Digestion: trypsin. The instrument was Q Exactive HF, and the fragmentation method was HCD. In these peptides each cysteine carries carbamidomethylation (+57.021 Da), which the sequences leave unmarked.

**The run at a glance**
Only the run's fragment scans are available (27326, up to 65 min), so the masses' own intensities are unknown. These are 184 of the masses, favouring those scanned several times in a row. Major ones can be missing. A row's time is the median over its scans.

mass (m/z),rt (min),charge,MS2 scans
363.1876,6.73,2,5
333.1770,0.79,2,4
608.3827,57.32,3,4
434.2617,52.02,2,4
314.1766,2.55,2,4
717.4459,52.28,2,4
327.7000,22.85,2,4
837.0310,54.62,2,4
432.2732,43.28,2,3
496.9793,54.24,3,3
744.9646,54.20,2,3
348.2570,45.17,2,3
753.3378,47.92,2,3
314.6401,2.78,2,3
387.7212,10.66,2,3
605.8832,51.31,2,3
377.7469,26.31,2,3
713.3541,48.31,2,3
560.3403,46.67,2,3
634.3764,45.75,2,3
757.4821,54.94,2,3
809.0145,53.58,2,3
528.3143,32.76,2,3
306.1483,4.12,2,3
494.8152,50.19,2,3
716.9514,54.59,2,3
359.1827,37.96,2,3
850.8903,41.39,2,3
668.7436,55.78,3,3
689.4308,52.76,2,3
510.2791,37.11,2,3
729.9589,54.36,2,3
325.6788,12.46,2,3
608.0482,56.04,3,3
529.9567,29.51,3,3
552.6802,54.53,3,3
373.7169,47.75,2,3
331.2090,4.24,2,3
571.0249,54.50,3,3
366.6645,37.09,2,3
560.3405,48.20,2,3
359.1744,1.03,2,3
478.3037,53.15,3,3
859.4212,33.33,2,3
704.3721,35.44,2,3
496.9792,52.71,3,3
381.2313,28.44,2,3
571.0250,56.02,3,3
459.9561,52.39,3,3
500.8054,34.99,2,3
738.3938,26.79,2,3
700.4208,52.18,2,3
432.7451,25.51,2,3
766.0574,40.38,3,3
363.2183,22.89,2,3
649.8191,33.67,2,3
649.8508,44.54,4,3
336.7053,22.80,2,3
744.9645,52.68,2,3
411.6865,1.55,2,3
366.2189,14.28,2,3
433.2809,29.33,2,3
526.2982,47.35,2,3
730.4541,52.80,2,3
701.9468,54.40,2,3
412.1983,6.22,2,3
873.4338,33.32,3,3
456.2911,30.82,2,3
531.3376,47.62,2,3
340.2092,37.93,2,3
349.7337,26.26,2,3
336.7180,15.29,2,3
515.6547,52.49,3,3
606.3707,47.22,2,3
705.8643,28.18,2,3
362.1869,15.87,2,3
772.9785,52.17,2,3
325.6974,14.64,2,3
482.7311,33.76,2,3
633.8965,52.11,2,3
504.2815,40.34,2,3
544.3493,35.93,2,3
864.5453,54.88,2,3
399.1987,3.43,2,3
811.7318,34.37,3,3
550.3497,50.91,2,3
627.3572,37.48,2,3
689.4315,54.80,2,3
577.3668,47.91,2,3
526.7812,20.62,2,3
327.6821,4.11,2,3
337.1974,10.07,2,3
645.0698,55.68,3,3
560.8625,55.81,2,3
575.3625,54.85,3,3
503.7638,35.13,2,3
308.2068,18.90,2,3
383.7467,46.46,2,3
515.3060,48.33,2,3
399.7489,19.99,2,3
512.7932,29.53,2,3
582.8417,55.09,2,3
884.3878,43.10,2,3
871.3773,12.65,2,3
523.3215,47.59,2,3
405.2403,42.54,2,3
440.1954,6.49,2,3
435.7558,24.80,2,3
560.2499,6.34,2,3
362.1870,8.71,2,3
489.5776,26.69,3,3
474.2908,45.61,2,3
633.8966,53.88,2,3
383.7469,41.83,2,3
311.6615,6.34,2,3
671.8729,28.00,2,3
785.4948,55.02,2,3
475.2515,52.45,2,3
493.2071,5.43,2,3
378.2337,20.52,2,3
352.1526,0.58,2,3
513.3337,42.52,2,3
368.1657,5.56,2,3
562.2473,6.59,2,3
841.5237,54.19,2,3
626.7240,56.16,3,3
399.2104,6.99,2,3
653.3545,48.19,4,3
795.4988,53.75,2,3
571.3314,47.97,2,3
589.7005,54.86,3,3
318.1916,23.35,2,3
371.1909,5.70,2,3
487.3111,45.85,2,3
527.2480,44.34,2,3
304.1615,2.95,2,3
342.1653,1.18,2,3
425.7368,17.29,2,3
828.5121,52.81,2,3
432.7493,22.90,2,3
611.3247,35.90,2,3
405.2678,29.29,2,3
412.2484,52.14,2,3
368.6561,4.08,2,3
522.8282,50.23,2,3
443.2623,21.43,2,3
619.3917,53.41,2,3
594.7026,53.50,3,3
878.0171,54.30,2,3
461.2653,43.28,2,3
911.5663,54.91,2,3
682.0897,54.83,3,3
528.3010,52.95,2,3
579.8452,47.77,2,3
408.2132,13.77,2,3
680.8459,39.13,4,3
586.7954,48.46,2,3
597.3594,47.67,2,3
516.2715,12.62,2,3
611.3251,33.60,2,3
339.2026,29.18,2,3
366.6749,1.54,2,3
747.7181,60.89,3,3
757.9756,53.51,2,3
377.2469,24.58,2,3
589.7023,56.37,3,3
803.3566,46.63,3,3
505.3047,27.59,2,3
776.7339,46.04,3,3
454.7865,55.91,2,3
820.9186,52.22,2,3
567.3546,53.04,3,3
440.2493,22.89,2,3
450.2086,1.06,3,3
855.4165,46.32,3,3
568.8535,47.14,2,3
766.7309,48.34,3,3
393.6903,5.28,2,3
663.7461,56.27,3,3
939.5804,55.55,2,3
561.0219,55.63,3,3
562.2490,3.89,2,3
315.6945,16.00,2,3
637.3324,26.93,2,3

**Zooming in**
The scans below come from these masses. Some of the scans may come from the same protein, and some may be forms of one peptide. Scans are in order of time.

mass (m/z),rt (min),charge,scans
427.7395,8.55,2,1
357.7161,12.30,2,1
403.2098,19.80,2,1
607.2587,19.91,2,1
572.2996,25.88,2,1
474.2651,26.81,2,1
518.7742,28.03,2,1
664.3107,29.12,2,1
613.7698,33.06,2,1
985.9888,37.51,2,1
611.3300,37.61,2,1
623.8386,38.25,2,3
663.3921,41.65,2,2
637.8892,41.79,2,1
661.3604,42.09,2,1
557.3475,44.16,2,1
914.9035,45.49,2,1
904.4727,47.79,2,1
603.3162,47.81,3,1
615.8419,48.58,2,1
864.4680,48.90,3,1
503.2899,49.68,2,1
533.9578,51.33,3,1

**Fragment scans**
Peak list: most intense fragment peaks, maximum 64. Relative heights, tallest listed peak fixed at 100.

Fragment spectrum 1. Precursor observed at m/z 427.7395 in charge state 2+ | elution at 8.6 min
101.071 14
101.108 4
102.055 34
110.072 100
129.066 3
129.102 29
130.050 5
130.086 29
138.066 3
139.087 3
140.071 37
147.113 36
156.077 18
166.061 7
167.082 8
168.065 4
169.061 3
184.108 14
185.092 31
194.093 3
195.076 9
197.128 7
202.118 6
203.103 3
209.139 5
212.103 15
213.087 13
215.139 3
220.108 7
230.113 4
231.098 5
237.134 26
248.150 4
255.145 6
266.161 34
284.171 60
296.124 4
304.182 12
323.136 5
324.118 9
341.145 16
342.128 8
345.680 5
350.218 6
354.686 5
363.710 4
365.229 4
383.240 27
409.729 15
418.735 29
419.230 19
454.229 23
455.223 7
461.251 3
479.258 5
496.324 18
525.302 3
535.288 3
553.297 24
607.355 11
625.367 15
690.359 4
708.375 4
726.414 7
Fragment annotation:
147.113 y1 +K
284.171 y2 +H
383.240 y3 +V
496.324 y4 +I
625.367 y5 +E
726.414 y6 +T
363.710 y6 2+
230.113 b2 +QT
354.686 b6 2+
129.102 y1-H2O
130.086 y1-NH3
266.161 y2-H2O
365.229 y3-H2O
607.355 y5-H2O
304.182 y5-H2O 2+
212.103 b2-H2O
213.087 b2-NH3
341.145 b3-H2O
342.128 b3-NH3
454.229 b4-H2O
553.297 b5-H2O
690.359 b6-H2O
345.680 b6-H2O 2+
101.071 a1
202.118 a2
418.735 precursor-H2O 2+
419.230 precursor-NH3 2+
203.103 TE-CO internal
209.139 VH-CO internal
231.098 TE internal
237.134 VH internal
350.218 IVH internal
479.258 EIVH internal
101.108 imm. K
102.055 imm. E
110.072 imm. H
Leading candidate: QTEIVHK
Probability correct: 0.99

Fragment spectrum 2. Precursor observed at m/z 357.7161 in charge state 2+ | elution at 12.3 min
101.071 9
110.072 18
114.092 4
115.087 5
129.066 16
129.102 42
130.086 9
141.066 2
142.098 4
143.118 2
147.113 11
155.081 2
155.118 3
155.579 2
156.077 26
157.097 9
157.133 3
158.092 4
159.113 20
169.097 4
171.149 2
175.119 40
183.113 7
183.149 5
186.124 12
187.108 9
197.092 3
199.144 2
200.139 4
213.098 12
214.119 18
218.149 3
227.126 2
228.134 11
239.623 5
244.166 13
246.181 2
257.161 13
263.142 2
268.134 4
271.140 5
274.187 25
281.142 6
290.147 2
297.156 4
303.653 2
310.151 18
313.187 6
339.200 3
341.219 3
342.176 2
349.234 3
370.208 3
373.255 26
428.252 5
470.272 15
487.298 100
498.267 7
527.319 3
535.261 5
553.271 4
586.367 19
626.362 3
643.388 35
Fragment annotation:
175.119 y1 +R
274.187 y2 +V
373.255 y3 +V
487.298 y4 +N
586.367 y5 +V
643.388 y6 +G
129.066 b2 +AG
228.134 b3 +V
342.176 b4 +N
158.092 y1-NH3
257.161 y2-NH3
470.272 y4-NH3
626.362 y6-NH3
101.071 a2
200.139 a3
129.102 GV-CO internal
157.097 GV internal
171.149 VV-CO internal
186.124 VN-CO internal
199.144 VV internal
214.119 VN internal
271.140 GVN internal
313.187 VNV internal
370.208 GVNV internal
Leading candidate: AGVNVVR
Probability correct: 0.99

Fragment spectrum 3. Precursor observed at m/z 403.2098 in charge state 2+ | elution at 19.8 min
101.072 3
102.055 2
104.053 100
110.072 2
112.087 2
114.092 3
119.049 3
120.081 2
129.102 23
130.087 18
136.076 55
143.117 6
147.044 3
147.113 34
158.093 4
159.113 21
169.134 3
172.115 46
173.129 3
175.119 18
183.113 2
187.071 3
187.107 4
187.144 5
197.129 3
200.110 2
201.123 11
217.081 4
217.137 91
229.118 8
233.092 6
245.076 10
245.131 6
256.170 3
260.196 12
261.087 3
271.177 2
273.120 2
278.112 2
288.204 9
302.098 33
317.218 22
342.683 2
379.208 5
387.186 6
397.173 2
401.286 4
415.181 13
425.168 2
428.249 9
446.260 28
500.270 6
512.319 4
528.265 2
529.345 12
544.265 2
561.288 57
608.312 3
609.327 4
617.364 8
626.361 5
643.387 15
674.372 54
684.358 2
Fragment annotation:
147.113 y1 +K
260.196 y2 +L
317.218 y3 +G
446.260 y4 +E
561.288 y5 +D
674.372 y6 +L
245.131 b2 +ML
129.102 y1-H2O
130.087 y1-NH3
428.249 y4-H2O
544.265 y5-NH3
217.137 a2
187.071 EG internal
201.123 LD-CO internal
217.081 DE-CO internal
229.118 LD internal
245.076 DE internal
302.098 DEG internal
415.181 LDEG internal
102.055 imm. E
104.053 imm. M
Leading candidate: MLDEGLK
Probability correct: 0.99

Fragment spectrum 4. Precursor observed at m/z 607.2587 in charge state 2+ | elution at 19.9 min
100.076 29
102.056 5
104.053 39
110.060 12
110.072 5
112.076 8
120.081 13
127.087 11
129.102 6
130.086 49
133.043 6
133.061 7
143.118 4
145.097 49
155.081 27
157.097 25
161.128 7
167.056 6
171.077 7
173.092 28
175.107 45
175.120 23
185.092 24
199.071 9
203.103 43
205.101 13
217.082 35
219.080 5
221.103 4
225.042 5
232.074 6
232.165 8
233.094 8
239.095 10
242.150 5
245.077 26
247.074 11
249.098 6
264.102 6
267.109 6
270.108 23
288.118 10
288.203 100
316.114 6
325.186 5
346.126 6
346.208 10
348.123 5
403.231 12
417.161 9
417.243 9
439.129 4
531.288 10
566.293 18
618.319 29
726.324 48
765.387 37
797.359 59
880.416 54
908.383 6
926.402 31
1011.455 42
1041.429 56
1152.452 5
Fragment annotation:
175.120 y1 +R
288.203 y2 +I
403.231 y3 +D
566.293 y4 +Y
726.324 y5 +C
797.359 y6 +A
926.402 y7 +E
1041.429 y8 +D
173.092 b2 +AT
288.118 b3 +D
417.161 b4 +E
155.081 b2-H2O
270.108 b3-H2O
145.097 a2
199.071 TD-H2O internal
217.082 TD internal
232.074 AC internal
245.077 DE internal
316.114 DEA internal
346.126 TDE internal
439.129 CYD internal
102.056 imm. E
133.043 imm. C(cam)
Leading candidate: ATDEACYDIR
Probability correct: 0.99

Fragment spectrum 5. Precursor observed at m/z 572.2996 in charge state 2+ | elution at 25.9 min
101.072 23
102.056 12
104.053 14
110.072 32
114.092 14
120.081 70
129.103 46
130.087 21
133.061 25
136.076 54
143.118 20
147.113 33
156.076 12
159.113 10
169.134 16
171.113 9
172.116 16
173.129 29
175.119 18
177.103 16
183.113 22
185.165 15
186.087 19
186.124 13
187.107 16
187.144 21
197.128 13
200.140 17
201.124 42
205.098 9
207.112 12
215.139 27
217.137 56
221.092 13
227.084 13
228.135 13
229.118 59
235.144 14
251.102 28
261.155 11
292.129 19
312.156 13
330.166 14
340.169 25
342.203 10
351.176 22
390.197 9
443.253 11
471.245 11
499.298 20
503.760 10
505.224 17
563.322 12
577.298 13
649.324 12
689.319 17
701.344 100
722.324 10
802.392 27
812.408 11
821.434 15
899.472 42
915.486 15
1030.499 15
Fragment annotation:
147.113 y1 +K
390.197 y3 +NE
505.224 y4 +D
701.344 y6 +PV
351.176 y6 2+
802.392 y7 +T
1030.499 y9 +DL
229.118 b2 +ID
342.203 b3 +L
443.253 b4 +T
129.103 y1-H2O
130.087 y1-NH3
201.124 a2
312.156 PVD internal
330.166 DLT internal
102.056 imm. E
Leading candidate: IDLTPVDNEK
Probability correct: 0.99

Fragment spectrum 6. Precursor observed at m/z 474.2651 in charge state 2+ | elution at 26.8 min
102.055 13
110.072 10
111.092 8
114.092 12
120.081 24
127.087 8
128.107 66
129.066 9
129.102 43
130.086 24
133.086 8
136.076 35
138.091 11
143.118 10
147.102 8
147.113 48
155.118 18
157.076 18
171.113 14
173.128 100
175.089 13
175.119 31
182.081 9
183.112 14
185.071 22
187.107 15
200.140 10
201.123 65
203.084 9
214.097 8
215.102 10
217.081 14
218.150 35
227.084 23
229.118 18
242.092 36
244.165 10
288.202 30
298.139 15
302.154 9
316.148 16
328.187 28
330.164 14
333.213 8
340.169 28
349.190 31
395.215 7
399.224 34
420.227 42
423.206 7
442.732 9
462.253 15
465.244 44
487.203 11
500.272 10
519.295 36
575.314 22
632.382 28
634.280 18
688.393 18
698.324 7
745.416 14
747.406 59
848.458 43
Fragment annotation:
147.113 y1 +K
218.150 y2 +A
349.190 y3 +M
420.227 y4 +A
519.295 y5 +V
632.382 y6 +I
747.406 y7 +D
848.458 y8 +T
201.123 b2 +VT
316.148 b3 +D
129.102 y1-H2O
130.086 y1-NH3
200.140 y2-H2O
183.112 b2-H2O
298.139 b3-H2O
173.128 a2
302.154 VAM internal
328.187 DIV internal
330.164 TDI internal
399.224 DIVA internal
Leading candidate: VTDIVAMAK
Probability correct: 0.99

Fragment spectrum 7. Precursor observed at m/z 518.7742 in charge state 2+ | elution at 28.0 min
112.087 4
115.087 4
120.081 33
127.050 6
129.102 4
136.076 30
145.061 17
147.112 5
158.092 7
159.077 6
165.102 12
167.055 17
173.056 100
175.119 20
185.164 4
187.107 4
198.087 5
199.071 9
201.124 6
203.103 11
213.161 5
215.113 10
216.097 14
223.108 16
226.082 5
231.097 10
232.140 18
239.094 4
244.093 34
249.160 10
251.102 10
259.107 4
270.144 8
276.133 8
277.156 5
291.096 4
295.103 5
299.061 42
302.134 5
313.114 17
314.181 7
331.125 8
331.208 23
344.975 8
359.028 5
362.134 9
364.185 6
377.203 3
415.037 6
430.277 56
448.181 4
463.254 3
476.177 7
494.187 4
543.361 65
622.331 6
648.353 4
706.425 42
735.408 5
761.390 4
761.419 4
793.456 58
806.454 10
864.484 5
Fragment annotation:
175.119 y1 +R
232.140 y2 +G
331.208 y3 +V
430.277 y4 +V
543.361 y5 +I
706.425 y6 +Y
793.456 y7 +S
173.056 b2 +DG
244.093 b3 +A
331.125 b4 +S
494.187 b5 +Y
158.092 y1-NH3
215.113 y2-NH3
314.181 y3-NH3
226.082 b3-H2O
313.114 b4-H2O
476.177 b5-H2O
145.061 a2
216.097 a3
159.077 AS internal
185.164 IV-CO internal
213.161 IV internal
223.108 SY-CO internal
249.160 YI-CO internal
251.102 SY internal
277.156 YI internal
364.185 SYI internal
463.254 SYIV internal
112.087 imm. R-NH3
136.076 imm. Y
Leading candidate: DGASYIVVGR
Probability correct: 0.99

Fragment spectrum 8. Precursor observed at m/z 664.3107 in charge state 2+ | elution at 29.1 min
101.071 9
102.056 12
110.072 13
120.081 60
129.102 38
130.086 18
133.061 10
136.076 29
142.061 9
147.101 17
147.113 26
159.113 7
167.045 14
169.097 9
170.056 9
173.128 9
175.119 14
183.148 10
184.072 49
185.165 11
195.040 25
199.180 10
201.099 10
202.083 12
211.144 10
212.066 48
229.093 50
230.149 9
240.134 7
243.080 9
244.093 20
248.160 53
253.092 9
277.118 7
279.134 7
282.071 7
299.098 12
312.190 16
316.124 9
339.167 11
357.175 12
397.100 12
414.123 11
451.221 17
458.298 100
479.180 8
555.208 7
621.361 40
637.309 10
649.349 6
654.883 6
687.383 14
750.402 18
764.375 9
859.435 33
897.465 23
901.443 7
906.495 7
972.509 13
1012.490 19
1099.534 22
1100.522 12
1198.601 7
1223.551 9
Fragment annotation:
147.113 y1 +K
248.160 y2 +T
458.298 y4 +PI
621.361 y5 +Y
750.402 y6 +E
897.465 y7 +F
1012.490 y8 +D
1099.534 y9 +S
229.093 b2 +NN
316.124 b3 +S
129.102 y1-H2O
130.086 y1-NH3
230.149 y2-H2O
212.066 b2-NH3
299.098 b3-NH3
414.123 b4-NH3
201.099 a2
183.148 PI-CO internal
184.072 NS-H2O internal
202.083 NS internal
211.144 PI internal
277.118 FE internal
312.190 PIT internal
479.180 SDFE internal
555.208 DFEY internal
102.056 imm. E
120.081 imm. F
136.076 imm. Y
Leading candidate: NNSDFEYPITK
Probability correct: 0.99

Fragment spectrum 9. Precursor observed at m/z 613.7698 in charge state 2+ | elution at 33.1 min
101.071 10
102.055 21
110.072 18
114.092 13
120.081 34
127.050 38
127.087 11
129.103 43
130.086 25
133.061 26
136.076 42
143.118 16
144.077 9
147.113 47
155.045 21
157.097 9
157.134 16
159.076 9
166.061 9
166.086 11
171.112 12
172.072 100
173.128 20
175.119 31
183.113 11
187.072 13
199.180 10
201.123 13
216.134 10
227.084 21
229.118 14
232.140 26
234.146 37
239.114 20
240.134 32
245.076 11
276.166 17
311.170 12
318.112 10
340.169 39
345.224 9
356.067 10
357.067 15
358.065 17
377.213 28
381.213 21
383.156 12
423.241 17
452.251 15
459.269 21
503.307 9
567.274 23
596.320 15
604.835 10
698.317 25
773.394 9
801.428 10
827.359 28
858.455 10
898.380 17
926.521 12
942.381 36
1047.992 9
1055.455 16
Fragment annotation:
147.113 y1 +K
234.146 y2 +S
381.213 y3 +F
452.251 y4 +A
567.274 y5 +D
698.317 y6 +M
827.359 y7 +E
942.381 y8 +D
172.072 b2 +GN
129.103 y1-H2O
130.086 y1-NH3
216.134 y2-H2O
155.045 b2-NH3
383.156 b4-NH3
144.077 a2
318.112 MDA internal
102.055 imm. E
120.081 imm. F
Leading candidate: GNLDEMDAFSK
Probability correct: 0.99

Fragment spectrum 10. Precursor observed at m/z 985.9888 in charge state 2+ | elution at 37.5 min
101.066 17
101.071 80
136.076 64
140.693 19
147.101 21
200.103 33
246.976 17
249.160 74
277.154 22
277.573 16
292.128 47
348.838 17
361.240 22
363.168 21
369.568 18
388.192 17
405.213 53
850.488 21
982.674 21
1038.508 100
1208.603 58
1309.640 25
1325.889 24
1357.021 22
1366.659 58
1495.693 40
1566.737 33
Fragment annotation:
361.240 y3 +TLK
1038.508 y9
1208.603 y11 +GI
1309.640 y12 +T
1366.659 y13 +G
1495.693 y14 +E
1566.737 y15 +A
277.154 b2 +IY
405.213 b3 +Q
388.192 b3-NH3
249.160 a2
200.103 QA internal
292.128 YQ internal
101.071 imm. Q
136.076 imm. Y
Leading candidate: IYQAEGTGIGYNDDITLK
Probability correct: 0.90

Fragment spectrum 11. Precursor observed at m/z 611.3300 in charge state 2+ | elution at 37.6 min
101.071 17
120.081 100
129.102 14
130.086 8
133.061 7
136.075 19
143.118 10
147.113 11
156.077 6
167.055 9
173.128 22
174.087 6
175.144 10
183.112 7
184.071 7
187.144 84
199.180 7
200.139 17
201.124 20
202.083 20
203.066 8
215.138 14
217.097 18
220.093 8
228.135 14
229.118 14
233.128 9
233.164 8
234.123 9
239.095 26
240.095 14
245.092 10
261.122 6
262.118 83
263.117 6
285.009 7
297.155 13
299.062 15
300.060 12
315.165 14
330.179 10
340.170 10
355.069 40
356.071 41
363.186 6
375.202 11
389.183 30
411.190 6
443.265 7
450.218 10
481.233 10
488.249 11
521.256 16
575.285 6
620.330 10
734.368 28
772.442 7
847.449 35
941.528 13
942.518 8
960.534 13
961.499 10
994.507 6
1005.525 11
Fragment annotation:
147.113 y1 +K
363.186 y3 +SE
450.218 y4 +S
521.256 y5 +A
620.330 y6 +V
734.368 y7 +N
847.449 y8 +I
960.534 y9 +I
262.118 b2 +FN
375.202 b3 +I
129.102 y1-H2O
130.086 y1-NH3
942.518 y9-H2O
245.092 b2-NH3
234.123 a2
120.081 imm. F
Leading candidate: FNIINVASSEK
Probability correct: 0.99

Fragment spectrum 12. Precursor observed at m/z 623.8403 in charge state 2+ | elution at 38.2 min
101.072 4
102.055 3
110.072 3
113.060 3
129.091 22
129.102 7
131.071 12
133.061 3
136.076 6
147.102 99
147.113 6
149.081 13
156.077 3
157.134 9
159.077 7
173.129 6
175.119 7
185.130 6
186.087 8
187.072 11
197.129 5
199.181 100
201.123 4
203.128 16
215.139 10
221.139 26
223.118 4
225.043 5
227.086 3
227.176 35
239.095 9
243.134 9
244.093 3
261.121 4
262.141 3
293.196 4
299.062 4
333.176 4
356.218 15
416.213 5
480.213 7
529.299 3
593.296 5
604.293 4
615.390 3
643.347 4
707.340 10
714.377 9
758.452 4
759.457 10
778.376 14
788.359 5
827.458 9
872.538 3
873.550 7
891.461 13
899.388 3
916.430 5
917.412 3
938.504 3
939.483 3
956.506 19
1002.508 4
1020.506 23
Fragment annotation:
147.113 y1 +K
262.141 y2 +D
333.176 y3 +A
480.213 y4 +M(+15.99)
593.296 y5 +L
707.340 y6 +N
778.376 y7 +A
891.461 y8 +L
1020.506 y9 +E
227.176 b2 +LI
356.218 b3 +E
129.102 y1-H2O
416.213 y4-CH4SO
529.299 y5-CH4SO
714.377 y7-CH4SO
827.458 y8-CH4SO
956.506 y9-CH4SO
199.181 a2
102.055 imm. E
Leading candidate: LIELANLM(+15.99)ADK
Probability correct: 0.99

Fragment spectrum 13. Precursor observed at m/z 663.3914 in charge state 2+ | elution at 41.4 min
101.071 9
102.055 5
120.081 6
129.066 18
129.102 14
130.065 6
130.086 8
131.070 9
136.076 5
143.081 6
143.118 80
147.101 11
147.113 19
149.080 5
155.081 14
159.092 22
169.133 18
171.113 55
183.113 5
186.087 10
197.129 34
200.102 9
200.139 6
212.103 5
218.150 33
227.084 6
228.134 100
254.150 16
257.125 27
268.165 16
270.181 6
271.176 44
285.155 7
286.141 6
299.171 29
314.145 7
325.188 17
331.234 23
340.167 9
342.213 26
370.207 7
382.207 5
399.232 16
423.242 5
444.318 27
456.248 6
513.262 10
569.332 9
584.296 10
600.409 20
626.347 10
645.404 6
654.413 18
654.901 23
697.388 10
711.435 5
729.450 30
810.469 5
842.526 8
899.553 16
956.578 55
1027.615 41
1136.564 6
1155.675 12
Fragment annotation:
147.113 y1 +K
218.150 y2 +A
331.234 y3 +I
444.318 y4 +I
600.409 y6 +GV
729.450 y7 +E
842.526 y8 +I
899.553 y9 +G
956.578 y10 +G
1027.615 y11 +A
1155.675 y13 +GA
171.113 b2 +GL
228.134 b3 +G
299.171 b4 +A
370.207 b5 +A
129.102 y1-H2O
130.086 y1-NH3
711.435 y7-H2O
569.332 y13-H2O 2+
143.118 a2
200.139 a3
271.176 a4
342.213 a5
101.071 GA-CO internal
129.066 GA internal
143.081 AA internal
186.087 AGG internal
200.102 GAA internal
257.125 GAAG internal
270.181 GVI internal
286.141 EGV internal
102.055 imm. E
Leading candidate: GLGAAGGIEGVIIAK
Probability correct: 0.99

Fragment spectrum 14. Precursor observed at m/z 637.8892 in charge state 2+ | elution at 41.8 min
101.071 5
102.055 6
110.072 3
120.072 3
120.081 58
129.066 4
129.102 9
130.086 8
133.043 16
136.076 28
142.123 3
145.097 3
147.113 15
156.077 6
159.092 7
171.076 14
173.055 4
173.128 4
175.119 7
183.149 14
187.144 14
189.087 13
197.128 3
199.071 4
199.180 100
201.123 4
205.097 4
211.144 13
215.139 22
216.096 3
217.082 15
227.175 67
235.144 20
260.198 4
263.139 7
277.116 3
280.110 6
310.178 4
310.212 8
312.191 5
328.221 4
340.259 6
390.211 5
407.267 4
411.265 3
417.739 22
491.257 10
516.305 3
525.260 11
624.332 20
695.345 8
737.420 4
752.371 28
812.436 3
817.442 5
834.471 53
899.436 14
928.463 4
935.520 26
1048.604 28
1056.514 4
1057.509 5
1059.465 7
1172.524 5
Fragment annotation:
147.113 y1 +K
310.178 y2 +Y
624.332 y5 +VNT
737.420 y6 +I
834.471 y7 +P
417.739 y7 2+
935.520 y8 +T
1048.604 y9 +I
227.175 b2 +LI
340.259 b3 +I
129.102 y1-H2O
130.086 y1-NH3
817.442 y7-NH3
199.180 a2
183.149 PI-CO internal
187.144 IT-CO internal
197.128 IT-H2O internal
211.144 PI internal
215.139 IT internal
216.096 NT internal
310.212 PIV internal
312.191 ITP internal
328.221 IIT internal
136.076 imm. Y
Leading candidate: LIITPIVNTYK
Probability correct: 0.99

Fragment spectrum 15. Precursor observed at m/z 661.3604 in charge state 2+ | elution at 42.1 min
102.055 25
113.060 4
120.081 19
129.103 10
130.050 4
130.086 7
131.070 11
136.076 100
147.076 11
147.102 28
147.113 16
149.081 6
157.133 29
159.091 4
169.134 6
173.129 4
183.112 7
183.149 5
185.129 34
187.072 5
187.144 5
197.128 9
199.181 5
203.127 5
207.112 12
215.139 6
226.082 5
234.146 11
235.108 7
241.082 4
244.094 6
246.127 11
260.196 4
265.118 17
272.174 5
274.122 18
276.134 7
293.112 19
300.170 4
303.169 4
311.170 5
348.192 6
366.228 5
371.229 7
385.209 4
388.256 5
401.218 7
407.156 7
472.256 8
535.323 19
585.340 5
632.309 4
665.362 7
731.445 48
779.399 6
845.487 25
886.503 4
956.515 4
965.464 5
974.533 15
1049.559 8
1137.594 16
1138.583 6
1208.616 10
Fragment annotation:
147.113 y1 +K
260.196 y2 +L
388.256 y3 +Q
535.323 y4 +F
731.445 y6 +PV
366.228 y6 2+
845.487 y7 +N
974.533 y8 +E
1137.594 y9 +Y
185.129 b2 +IA
348.192 b3 +Y
129.103 y1-H2O
130.086 y1-NH3
371.229 y3-NH3
956.515 y8-H2O
157.133 a2
169.134 PV-CO internal
197.128 PV internal
207.112 AY-CO internal
226.082 EN-H2O internal
235.108 AY internal
244.094 EN internal
265.118 YE-CO internal
276.134 FQ internal
293.112 YE internal
311.170 NPV internal
407.156 YEN internal
472.256 PVFQ internal
585.340 PVFQL internal
102.055 imm. E
120.081 imm. F
136.076 imm. Y
Leading candidate: IAYENPVFQLK
Probability correct: 0.99

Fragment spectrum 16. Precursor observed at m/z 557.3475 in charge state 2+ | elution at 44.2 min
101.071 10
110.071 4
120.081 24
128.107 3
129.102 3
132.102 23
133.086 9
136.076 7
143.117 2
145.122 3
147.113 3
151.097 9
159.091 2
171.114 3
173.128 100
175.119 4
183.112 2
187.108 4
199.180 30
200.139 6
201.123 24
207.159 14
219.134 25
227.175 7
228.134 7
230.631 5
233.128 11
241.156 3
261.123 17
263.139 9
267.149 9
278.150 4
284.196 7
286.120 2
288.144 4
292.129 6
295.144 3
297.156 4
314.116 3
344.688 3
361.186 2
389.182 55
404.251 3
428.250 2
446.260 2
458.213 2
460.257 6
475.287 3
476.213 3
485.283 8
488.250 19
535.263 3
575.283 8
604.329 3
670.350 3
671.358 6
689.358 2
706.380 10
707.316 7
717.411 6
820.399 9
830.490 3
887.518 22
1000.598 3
Fragment annotation:
147.113 y1 +K
404.251 y4 +SGI
475.287 y5 +A
604.329 y6 +E
717.411 y7 +L
830.490 y8 +L
887.518 y9 +G
1000.598 y10 +I
227.175 b2 +II
284.196 b3 +G
129.102 y1-H2O
199.180 a2
Leading candidate: IIGLLEASGIK
Probability correct: 0.90

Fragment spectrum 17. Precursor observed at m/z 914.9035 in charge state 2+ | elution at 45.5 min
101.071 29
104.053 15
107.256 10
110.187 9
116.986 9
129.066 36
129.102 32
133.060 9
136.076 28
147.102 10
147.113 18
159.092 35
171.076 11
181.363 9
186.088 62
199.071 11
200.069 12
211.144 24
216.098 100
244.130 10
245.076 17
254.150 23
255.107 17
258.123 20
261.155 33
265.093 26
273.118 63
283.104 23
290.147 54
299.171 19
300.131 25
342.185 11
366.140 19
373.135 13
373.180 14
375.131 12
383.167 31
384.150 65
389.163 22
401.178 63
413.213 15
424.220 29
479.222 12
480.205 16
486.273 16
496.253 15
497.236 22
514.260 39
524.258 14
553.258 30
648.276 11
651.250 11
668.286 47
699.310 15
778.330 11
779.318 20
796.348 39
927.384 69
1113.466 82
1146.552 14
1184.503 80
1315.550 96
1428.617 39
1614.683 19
Fragment annotation:
147.113 y1 +K
261.155 y2 +N
424.220 y3 +Y
553.258 y4 +E
668.286 y5 +D
796.348 y6 +Q
927.384 y7 +M
1113.466 y8 +W
1184.503 y9 +A
1315.550 y10 +M
1428.617 y11 +I
216.098 b2 +TN
273.118 b3 +G
401.178 b4 +Q
514.260 b5 +I
129.102 y1-H2O
244.130 y2-NH3
778.330 y6-H2O
779.318 y6-NH3
199.071 b2-NH3
255.107 b3-H2O
383.167 b4-H2O
384.150 b4-NH3
496.253 b5-H2O
497.236 b5-NH3
699.310 b7-NH3
373.180 a4
186.088 GQ internal
245.076 DE internal
258.123 AW internal
299.171 GQI internal
300.131 NGQ internal
373.135 QDE internal
375.131 MQD internal
389.163 MAW internal
413.213 NGQI internal
101.071 imm. Q
104.053 imm. M
136.076 imm. Y
159.092 imm. W
Leading candidate: TNGQIMAWMQDEYNK
Probability correct: 0.99

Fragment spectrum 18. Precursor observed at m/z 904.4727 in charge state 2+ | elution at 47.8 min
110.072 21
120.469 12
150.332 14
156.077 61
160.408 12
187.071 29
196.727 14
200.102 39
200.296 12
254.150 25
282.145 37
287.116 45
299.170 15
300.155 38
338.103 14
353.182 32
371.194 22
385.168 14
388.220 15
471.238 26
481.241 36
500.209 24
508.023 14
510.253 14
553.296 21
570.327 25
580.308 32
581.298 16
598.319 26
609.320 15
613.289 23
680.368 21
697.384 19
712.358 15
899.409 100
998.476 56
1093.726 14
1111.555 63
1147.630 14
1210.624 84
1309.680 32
Fragment annotation:
156.077 y1 +H
287.116 y2 +M
471.238 y4 +AI
899.409 y8
998.476 y9 +V
1111.555 y10 +L
1210.624 y11 +V
187.071 b2 +EG
300.155 b3 +L
371.194 b4 +A
598.319 b6 +QV
697.384 b7 +V
282.145 b3-H2O
353.182 b4-H2O
481.241 b5-H2O
580.308 b6-H2O
581.298 b6-NH3
570.327 a6
200.102 AQ internal
299.170 AQV internal
110.072 imm. H
Leading candidate: EGLAQVVLVGNQEAIMH
Probability correct: 0.99

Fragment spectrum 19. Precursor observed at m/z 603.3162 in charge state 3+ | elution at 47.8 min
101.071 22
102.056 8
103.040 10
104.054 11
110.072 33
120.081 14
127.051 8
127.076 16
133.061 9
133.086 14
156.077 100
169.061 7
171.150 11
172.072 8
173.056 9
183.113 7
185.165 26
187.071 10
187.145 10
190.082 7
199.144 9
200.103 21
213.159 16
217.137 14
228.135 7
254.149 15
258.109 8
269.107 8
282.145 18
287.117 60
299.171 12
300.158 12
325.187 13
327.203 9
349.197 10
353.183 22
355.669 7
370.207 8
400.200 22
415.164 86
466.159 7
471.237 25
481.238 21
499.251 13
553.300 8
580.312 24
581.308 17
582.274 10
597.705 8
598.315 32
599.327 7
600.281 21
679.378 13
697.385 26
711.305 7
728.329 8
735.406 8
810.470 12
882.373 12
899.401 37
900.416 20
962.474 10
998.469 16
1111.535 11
Same neutral mass as scan 18, in a different charge state and at about the same time. The peaks in common include scan 18's b3, b6, b7, y1, y2, y4, y8 and y9.
Fragment annotation:
156.077 y1 +H
287.117 y2 +M
400.200 y3 +I
471.237 y4 +A
600.281 y5 +E
728.329 y6 +Q
899.401 y8 +GN
998.469 y9 +V
187.071 b2 +EG
300.158 b3 +L
499.251 b5 +AQ
598.315 b6 +V
697.385 b7 +V
810.470 b8 +L
269.107 y2-H2O
582.274 y5-H2O
711.305 y6-NH3
355.669 y6-H2O 2+
882.373 y8-NH3
169.061 b2-H2O
282.145 b3-H2O
353.183 b4-H2O
481.238 b5-H2O
580.312 b6-H2O
679.378 b7-H2O
102.056 a1
171.150 VV-CO internal
172.072 GN internal
185.165 VL-CO internal
199.144 VV internal
200.103 AQ internal
213.159 VL internal
228.135 QV internal
258.109 QE internal
299.171 AQV internal
327.203 QVV internal
370.207 GLAQ internal
101.071 imm. Q
104.054 imm. M
110.072 imm. H
Leading candidate: EGLAQVVLVGNQEAIMH
Probability correct: 0.99

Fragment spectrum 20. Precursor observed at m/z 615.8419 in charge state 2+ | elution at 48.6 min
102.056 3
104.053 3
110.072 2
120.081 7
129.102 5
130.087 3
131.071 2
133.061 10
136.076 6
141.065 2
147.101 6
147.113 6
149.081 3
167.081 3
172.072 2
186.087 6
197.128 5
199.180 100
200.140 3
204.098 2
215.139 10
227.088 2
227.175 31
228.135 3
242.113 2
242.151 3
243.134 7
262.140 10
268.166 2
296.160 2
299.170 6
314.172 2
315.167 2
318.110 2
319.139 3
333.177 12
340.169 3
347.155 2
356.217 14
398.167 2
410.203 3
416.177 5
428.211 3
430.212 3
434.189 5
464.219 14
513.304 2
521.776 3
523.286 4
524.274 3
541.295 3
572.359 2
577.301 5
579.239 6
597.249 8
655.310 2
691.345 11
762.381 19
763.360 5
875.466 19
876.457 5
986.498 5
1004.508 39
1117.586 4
Compared with scan 12, the neutral mass is about 16.00 Da lighter. Shared peaks include scan 12's b2, b3, y1, y2 and y3. Moved by the same mass: scan 12's y4 to 464.219, y5 to 577.301, y6 to 691.345, y7 to 762.381, y8 to 875.466.
Fragment annotation:
147.113 y1 +K
262.140 y2 +D
333.177 y3 +A
464.219 y4 +M
577.301 y5 +L
691.345 y6 +N
762.381 y7 +A
875.466 y8 +L
1004.508 y9 +E
1117.586 y10 +I
227.175 b2 +LI
356.217 b3 +E
129.102 y1-H2O
130.087 y1-NH3
315.167 y3-H2O
986.498 y9-H2O
199.180 a2
186.087 AN internal
200.140 NL-CO internal
215.139 IE-CO internal
228.135 NL internal
243.134 IE internal
296.160 ELA-H2O internal
299.170 LAN internal
314.172 ELA internal
318.110 MAD internal
428.211 ELAN internal
430.212 ANLM internal
102.056 imm. E
104.053 imm. M
Leading candidate: LIELANLMADK
Probability correct: 0.99

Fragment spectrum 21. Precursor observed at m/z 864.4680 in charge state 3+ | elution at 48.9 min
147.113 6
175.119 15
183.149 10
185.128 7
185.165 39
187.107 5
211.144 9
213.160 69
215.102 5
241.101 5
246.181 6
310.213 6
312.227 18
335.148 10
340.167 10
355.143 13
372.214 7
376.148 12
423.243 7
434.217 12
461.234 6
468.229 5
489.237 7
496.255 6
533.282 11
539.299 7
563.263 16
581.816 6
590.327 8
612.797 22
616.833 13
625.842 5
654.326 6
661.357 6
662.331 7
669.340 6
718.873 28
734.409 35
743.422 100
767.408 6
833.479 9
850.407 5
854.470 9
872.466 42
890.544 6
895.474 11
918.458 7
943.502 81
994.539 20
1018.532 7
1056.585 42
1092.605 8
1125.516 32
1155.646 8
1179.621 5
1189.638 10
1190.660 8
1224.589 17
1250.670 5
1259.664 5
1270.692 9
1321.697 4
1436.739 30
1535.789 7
Fragment annotation:
175.119 y1 +R
335.148 y2 +C
434.217 y3 +V
533.282 y4 +V
743.422 y6 +PI
372.214 y6 2+
872.466 y7 +E
943.502 y8 +A
1056.585 y9 +L
1155.646 y10 +V
1270.692 y11 +D
213.160 b2 +VI
312.227 b3 +V
890.544 b8
1092.605 b10 +SD
590.327 b11 2+ +S
1250.670 b12 +A
625.842 b12 2+
1321.697 b13 +A
661.357 b13 2+
1436.739 b14 +D
718.873 b14 2+
1535.789 b15 +V
616.833 b12-H2O 2+
185.165 a2
183.149 PI-CO internal
185.128 LA internal
187.107 DV-CO internal
211.144 PI internal
215.102 DV internal
310.213 IVP internal
Leading candidate: VIVPRPDISDSAADVLAEPIVVCR
Probability correct: 0.99

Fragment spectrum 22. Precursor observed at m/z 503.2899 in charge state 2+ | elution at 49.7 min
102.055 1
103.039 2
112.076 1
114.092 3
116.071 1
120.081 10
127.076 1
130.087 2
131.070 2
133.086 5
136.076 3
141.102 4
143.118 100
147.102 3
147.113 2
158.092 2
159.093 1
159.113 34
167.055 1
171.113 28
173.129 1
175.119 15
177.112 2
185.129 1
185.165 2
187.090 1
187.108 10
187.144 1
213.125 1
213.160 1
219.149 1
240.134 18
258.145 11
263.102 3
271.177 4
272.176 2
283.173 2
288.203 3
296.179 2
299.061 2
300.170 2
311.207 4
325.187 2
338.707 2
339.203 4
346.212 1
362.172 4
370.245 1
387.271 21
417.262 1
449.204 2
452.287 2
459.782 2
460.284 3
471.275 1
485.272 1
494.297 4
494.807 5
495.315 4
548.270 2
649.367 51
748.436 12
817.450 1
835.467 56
Fragment annotation:
175.119 y1 +R
288.203 y2 +L
387.271 y3 +V
649.367 y5 +FD
325.187 y5 2+
748.436 y6 +V
835.467 y7 +S
171.113 b2 +GI
258.145 b3 +S
158.092 y1-NH3
271.177 y2-NH3
370.245 y3-NH3
485.272 y4-NH3
817.450 y7-H2O
240.134 b3-H2O
339.203 b4-H2O
143.118 a2
159.113 SV-CO internal
185.165 VL-CO internal
187.108 SV internal
213.160 VL internal
263.102 FD internal
362.172 VFD internal
449.204 SVFD internal
120.081 imm. F
Leading candidate: GISVFDVLR
Probability correct: 0.90

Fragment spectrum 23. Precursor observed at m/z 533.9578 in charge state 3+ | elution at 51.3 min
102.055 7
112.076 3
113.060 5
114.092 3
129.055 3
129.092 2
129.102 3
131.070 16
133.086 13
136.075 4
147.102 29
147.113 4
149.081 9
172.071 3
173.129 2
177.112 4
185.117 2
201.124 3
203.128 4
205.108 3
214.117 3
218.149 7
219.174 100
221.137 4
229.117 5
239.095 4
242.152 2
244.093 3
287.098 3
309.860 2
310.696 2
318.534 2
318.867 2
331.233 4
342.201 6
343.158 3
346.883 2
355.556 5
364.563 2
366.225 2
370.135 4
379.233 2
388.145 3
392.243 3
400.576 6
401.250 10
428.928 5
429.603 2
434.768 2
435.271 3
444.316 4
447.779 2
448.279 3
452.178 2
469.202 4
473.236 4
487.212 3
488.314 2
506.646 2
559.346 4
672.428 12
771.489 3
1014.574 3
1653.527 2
Fragment annotation:
147.113 y1 +K
218.149 y2 +A
331.233 y3 +I
444.316 y4 +I
559.346 y5 +D
672.428 y6 +L
771.489 y7 +V
1014.574 y9 +NE
172.071 b2 +NG
287.098 b3 +D
388.145 b4 +T
487.212 b5 +V
129.102 y1-H2O
201.124 y2-NH3
370.135 b4-H2O
469.202 b5-H2O
102.055 imm. E
Leading candidate: NGDTVVNEVLDIIAK
Probability correct: 0.99

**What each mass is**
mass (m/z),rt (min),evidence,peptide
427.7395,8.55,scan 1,QTEIVHK
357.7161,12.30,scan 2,AGVNVVR
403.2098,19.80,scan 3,MLDEGLK
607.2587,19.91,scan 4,ATDEACYDIR
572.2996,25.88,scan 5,IDLTPVDNEK
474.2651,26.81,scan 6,VTDIVAMAK
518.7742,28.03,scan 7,DGASYIVVGR
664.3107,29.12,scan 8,NNSDFEYPITK
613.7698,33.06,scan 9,GNLDEMDAFSK
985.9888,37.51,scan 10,IYQAEGTGIGYNDDITLK
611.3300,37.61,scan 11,FNIINVASSEK
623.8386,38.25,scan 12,LIELANLM(+15.99)ADK
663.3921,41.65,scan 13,GLGAAGGIEGVIIAK
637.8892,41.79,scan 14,LIITPIVNTYK
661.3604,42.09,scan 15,IAYENPVFQLK
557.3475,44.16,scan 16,IIGLLEASGIK
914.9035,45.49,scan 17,TNGQIMAWMQDEYNK
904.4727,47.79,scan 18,EGLAQVVLVGNQEAIMH
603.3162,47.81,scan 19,EGLAQVVLVGNQEAIMH
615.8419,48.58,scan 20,LIELANLMADK
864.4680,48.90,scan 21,VIVPRPDISDSAADVLAEPIVVCR
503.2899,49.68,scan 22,GISVFDVLR
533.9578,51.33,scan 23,NGDTVVNEVLDIIAK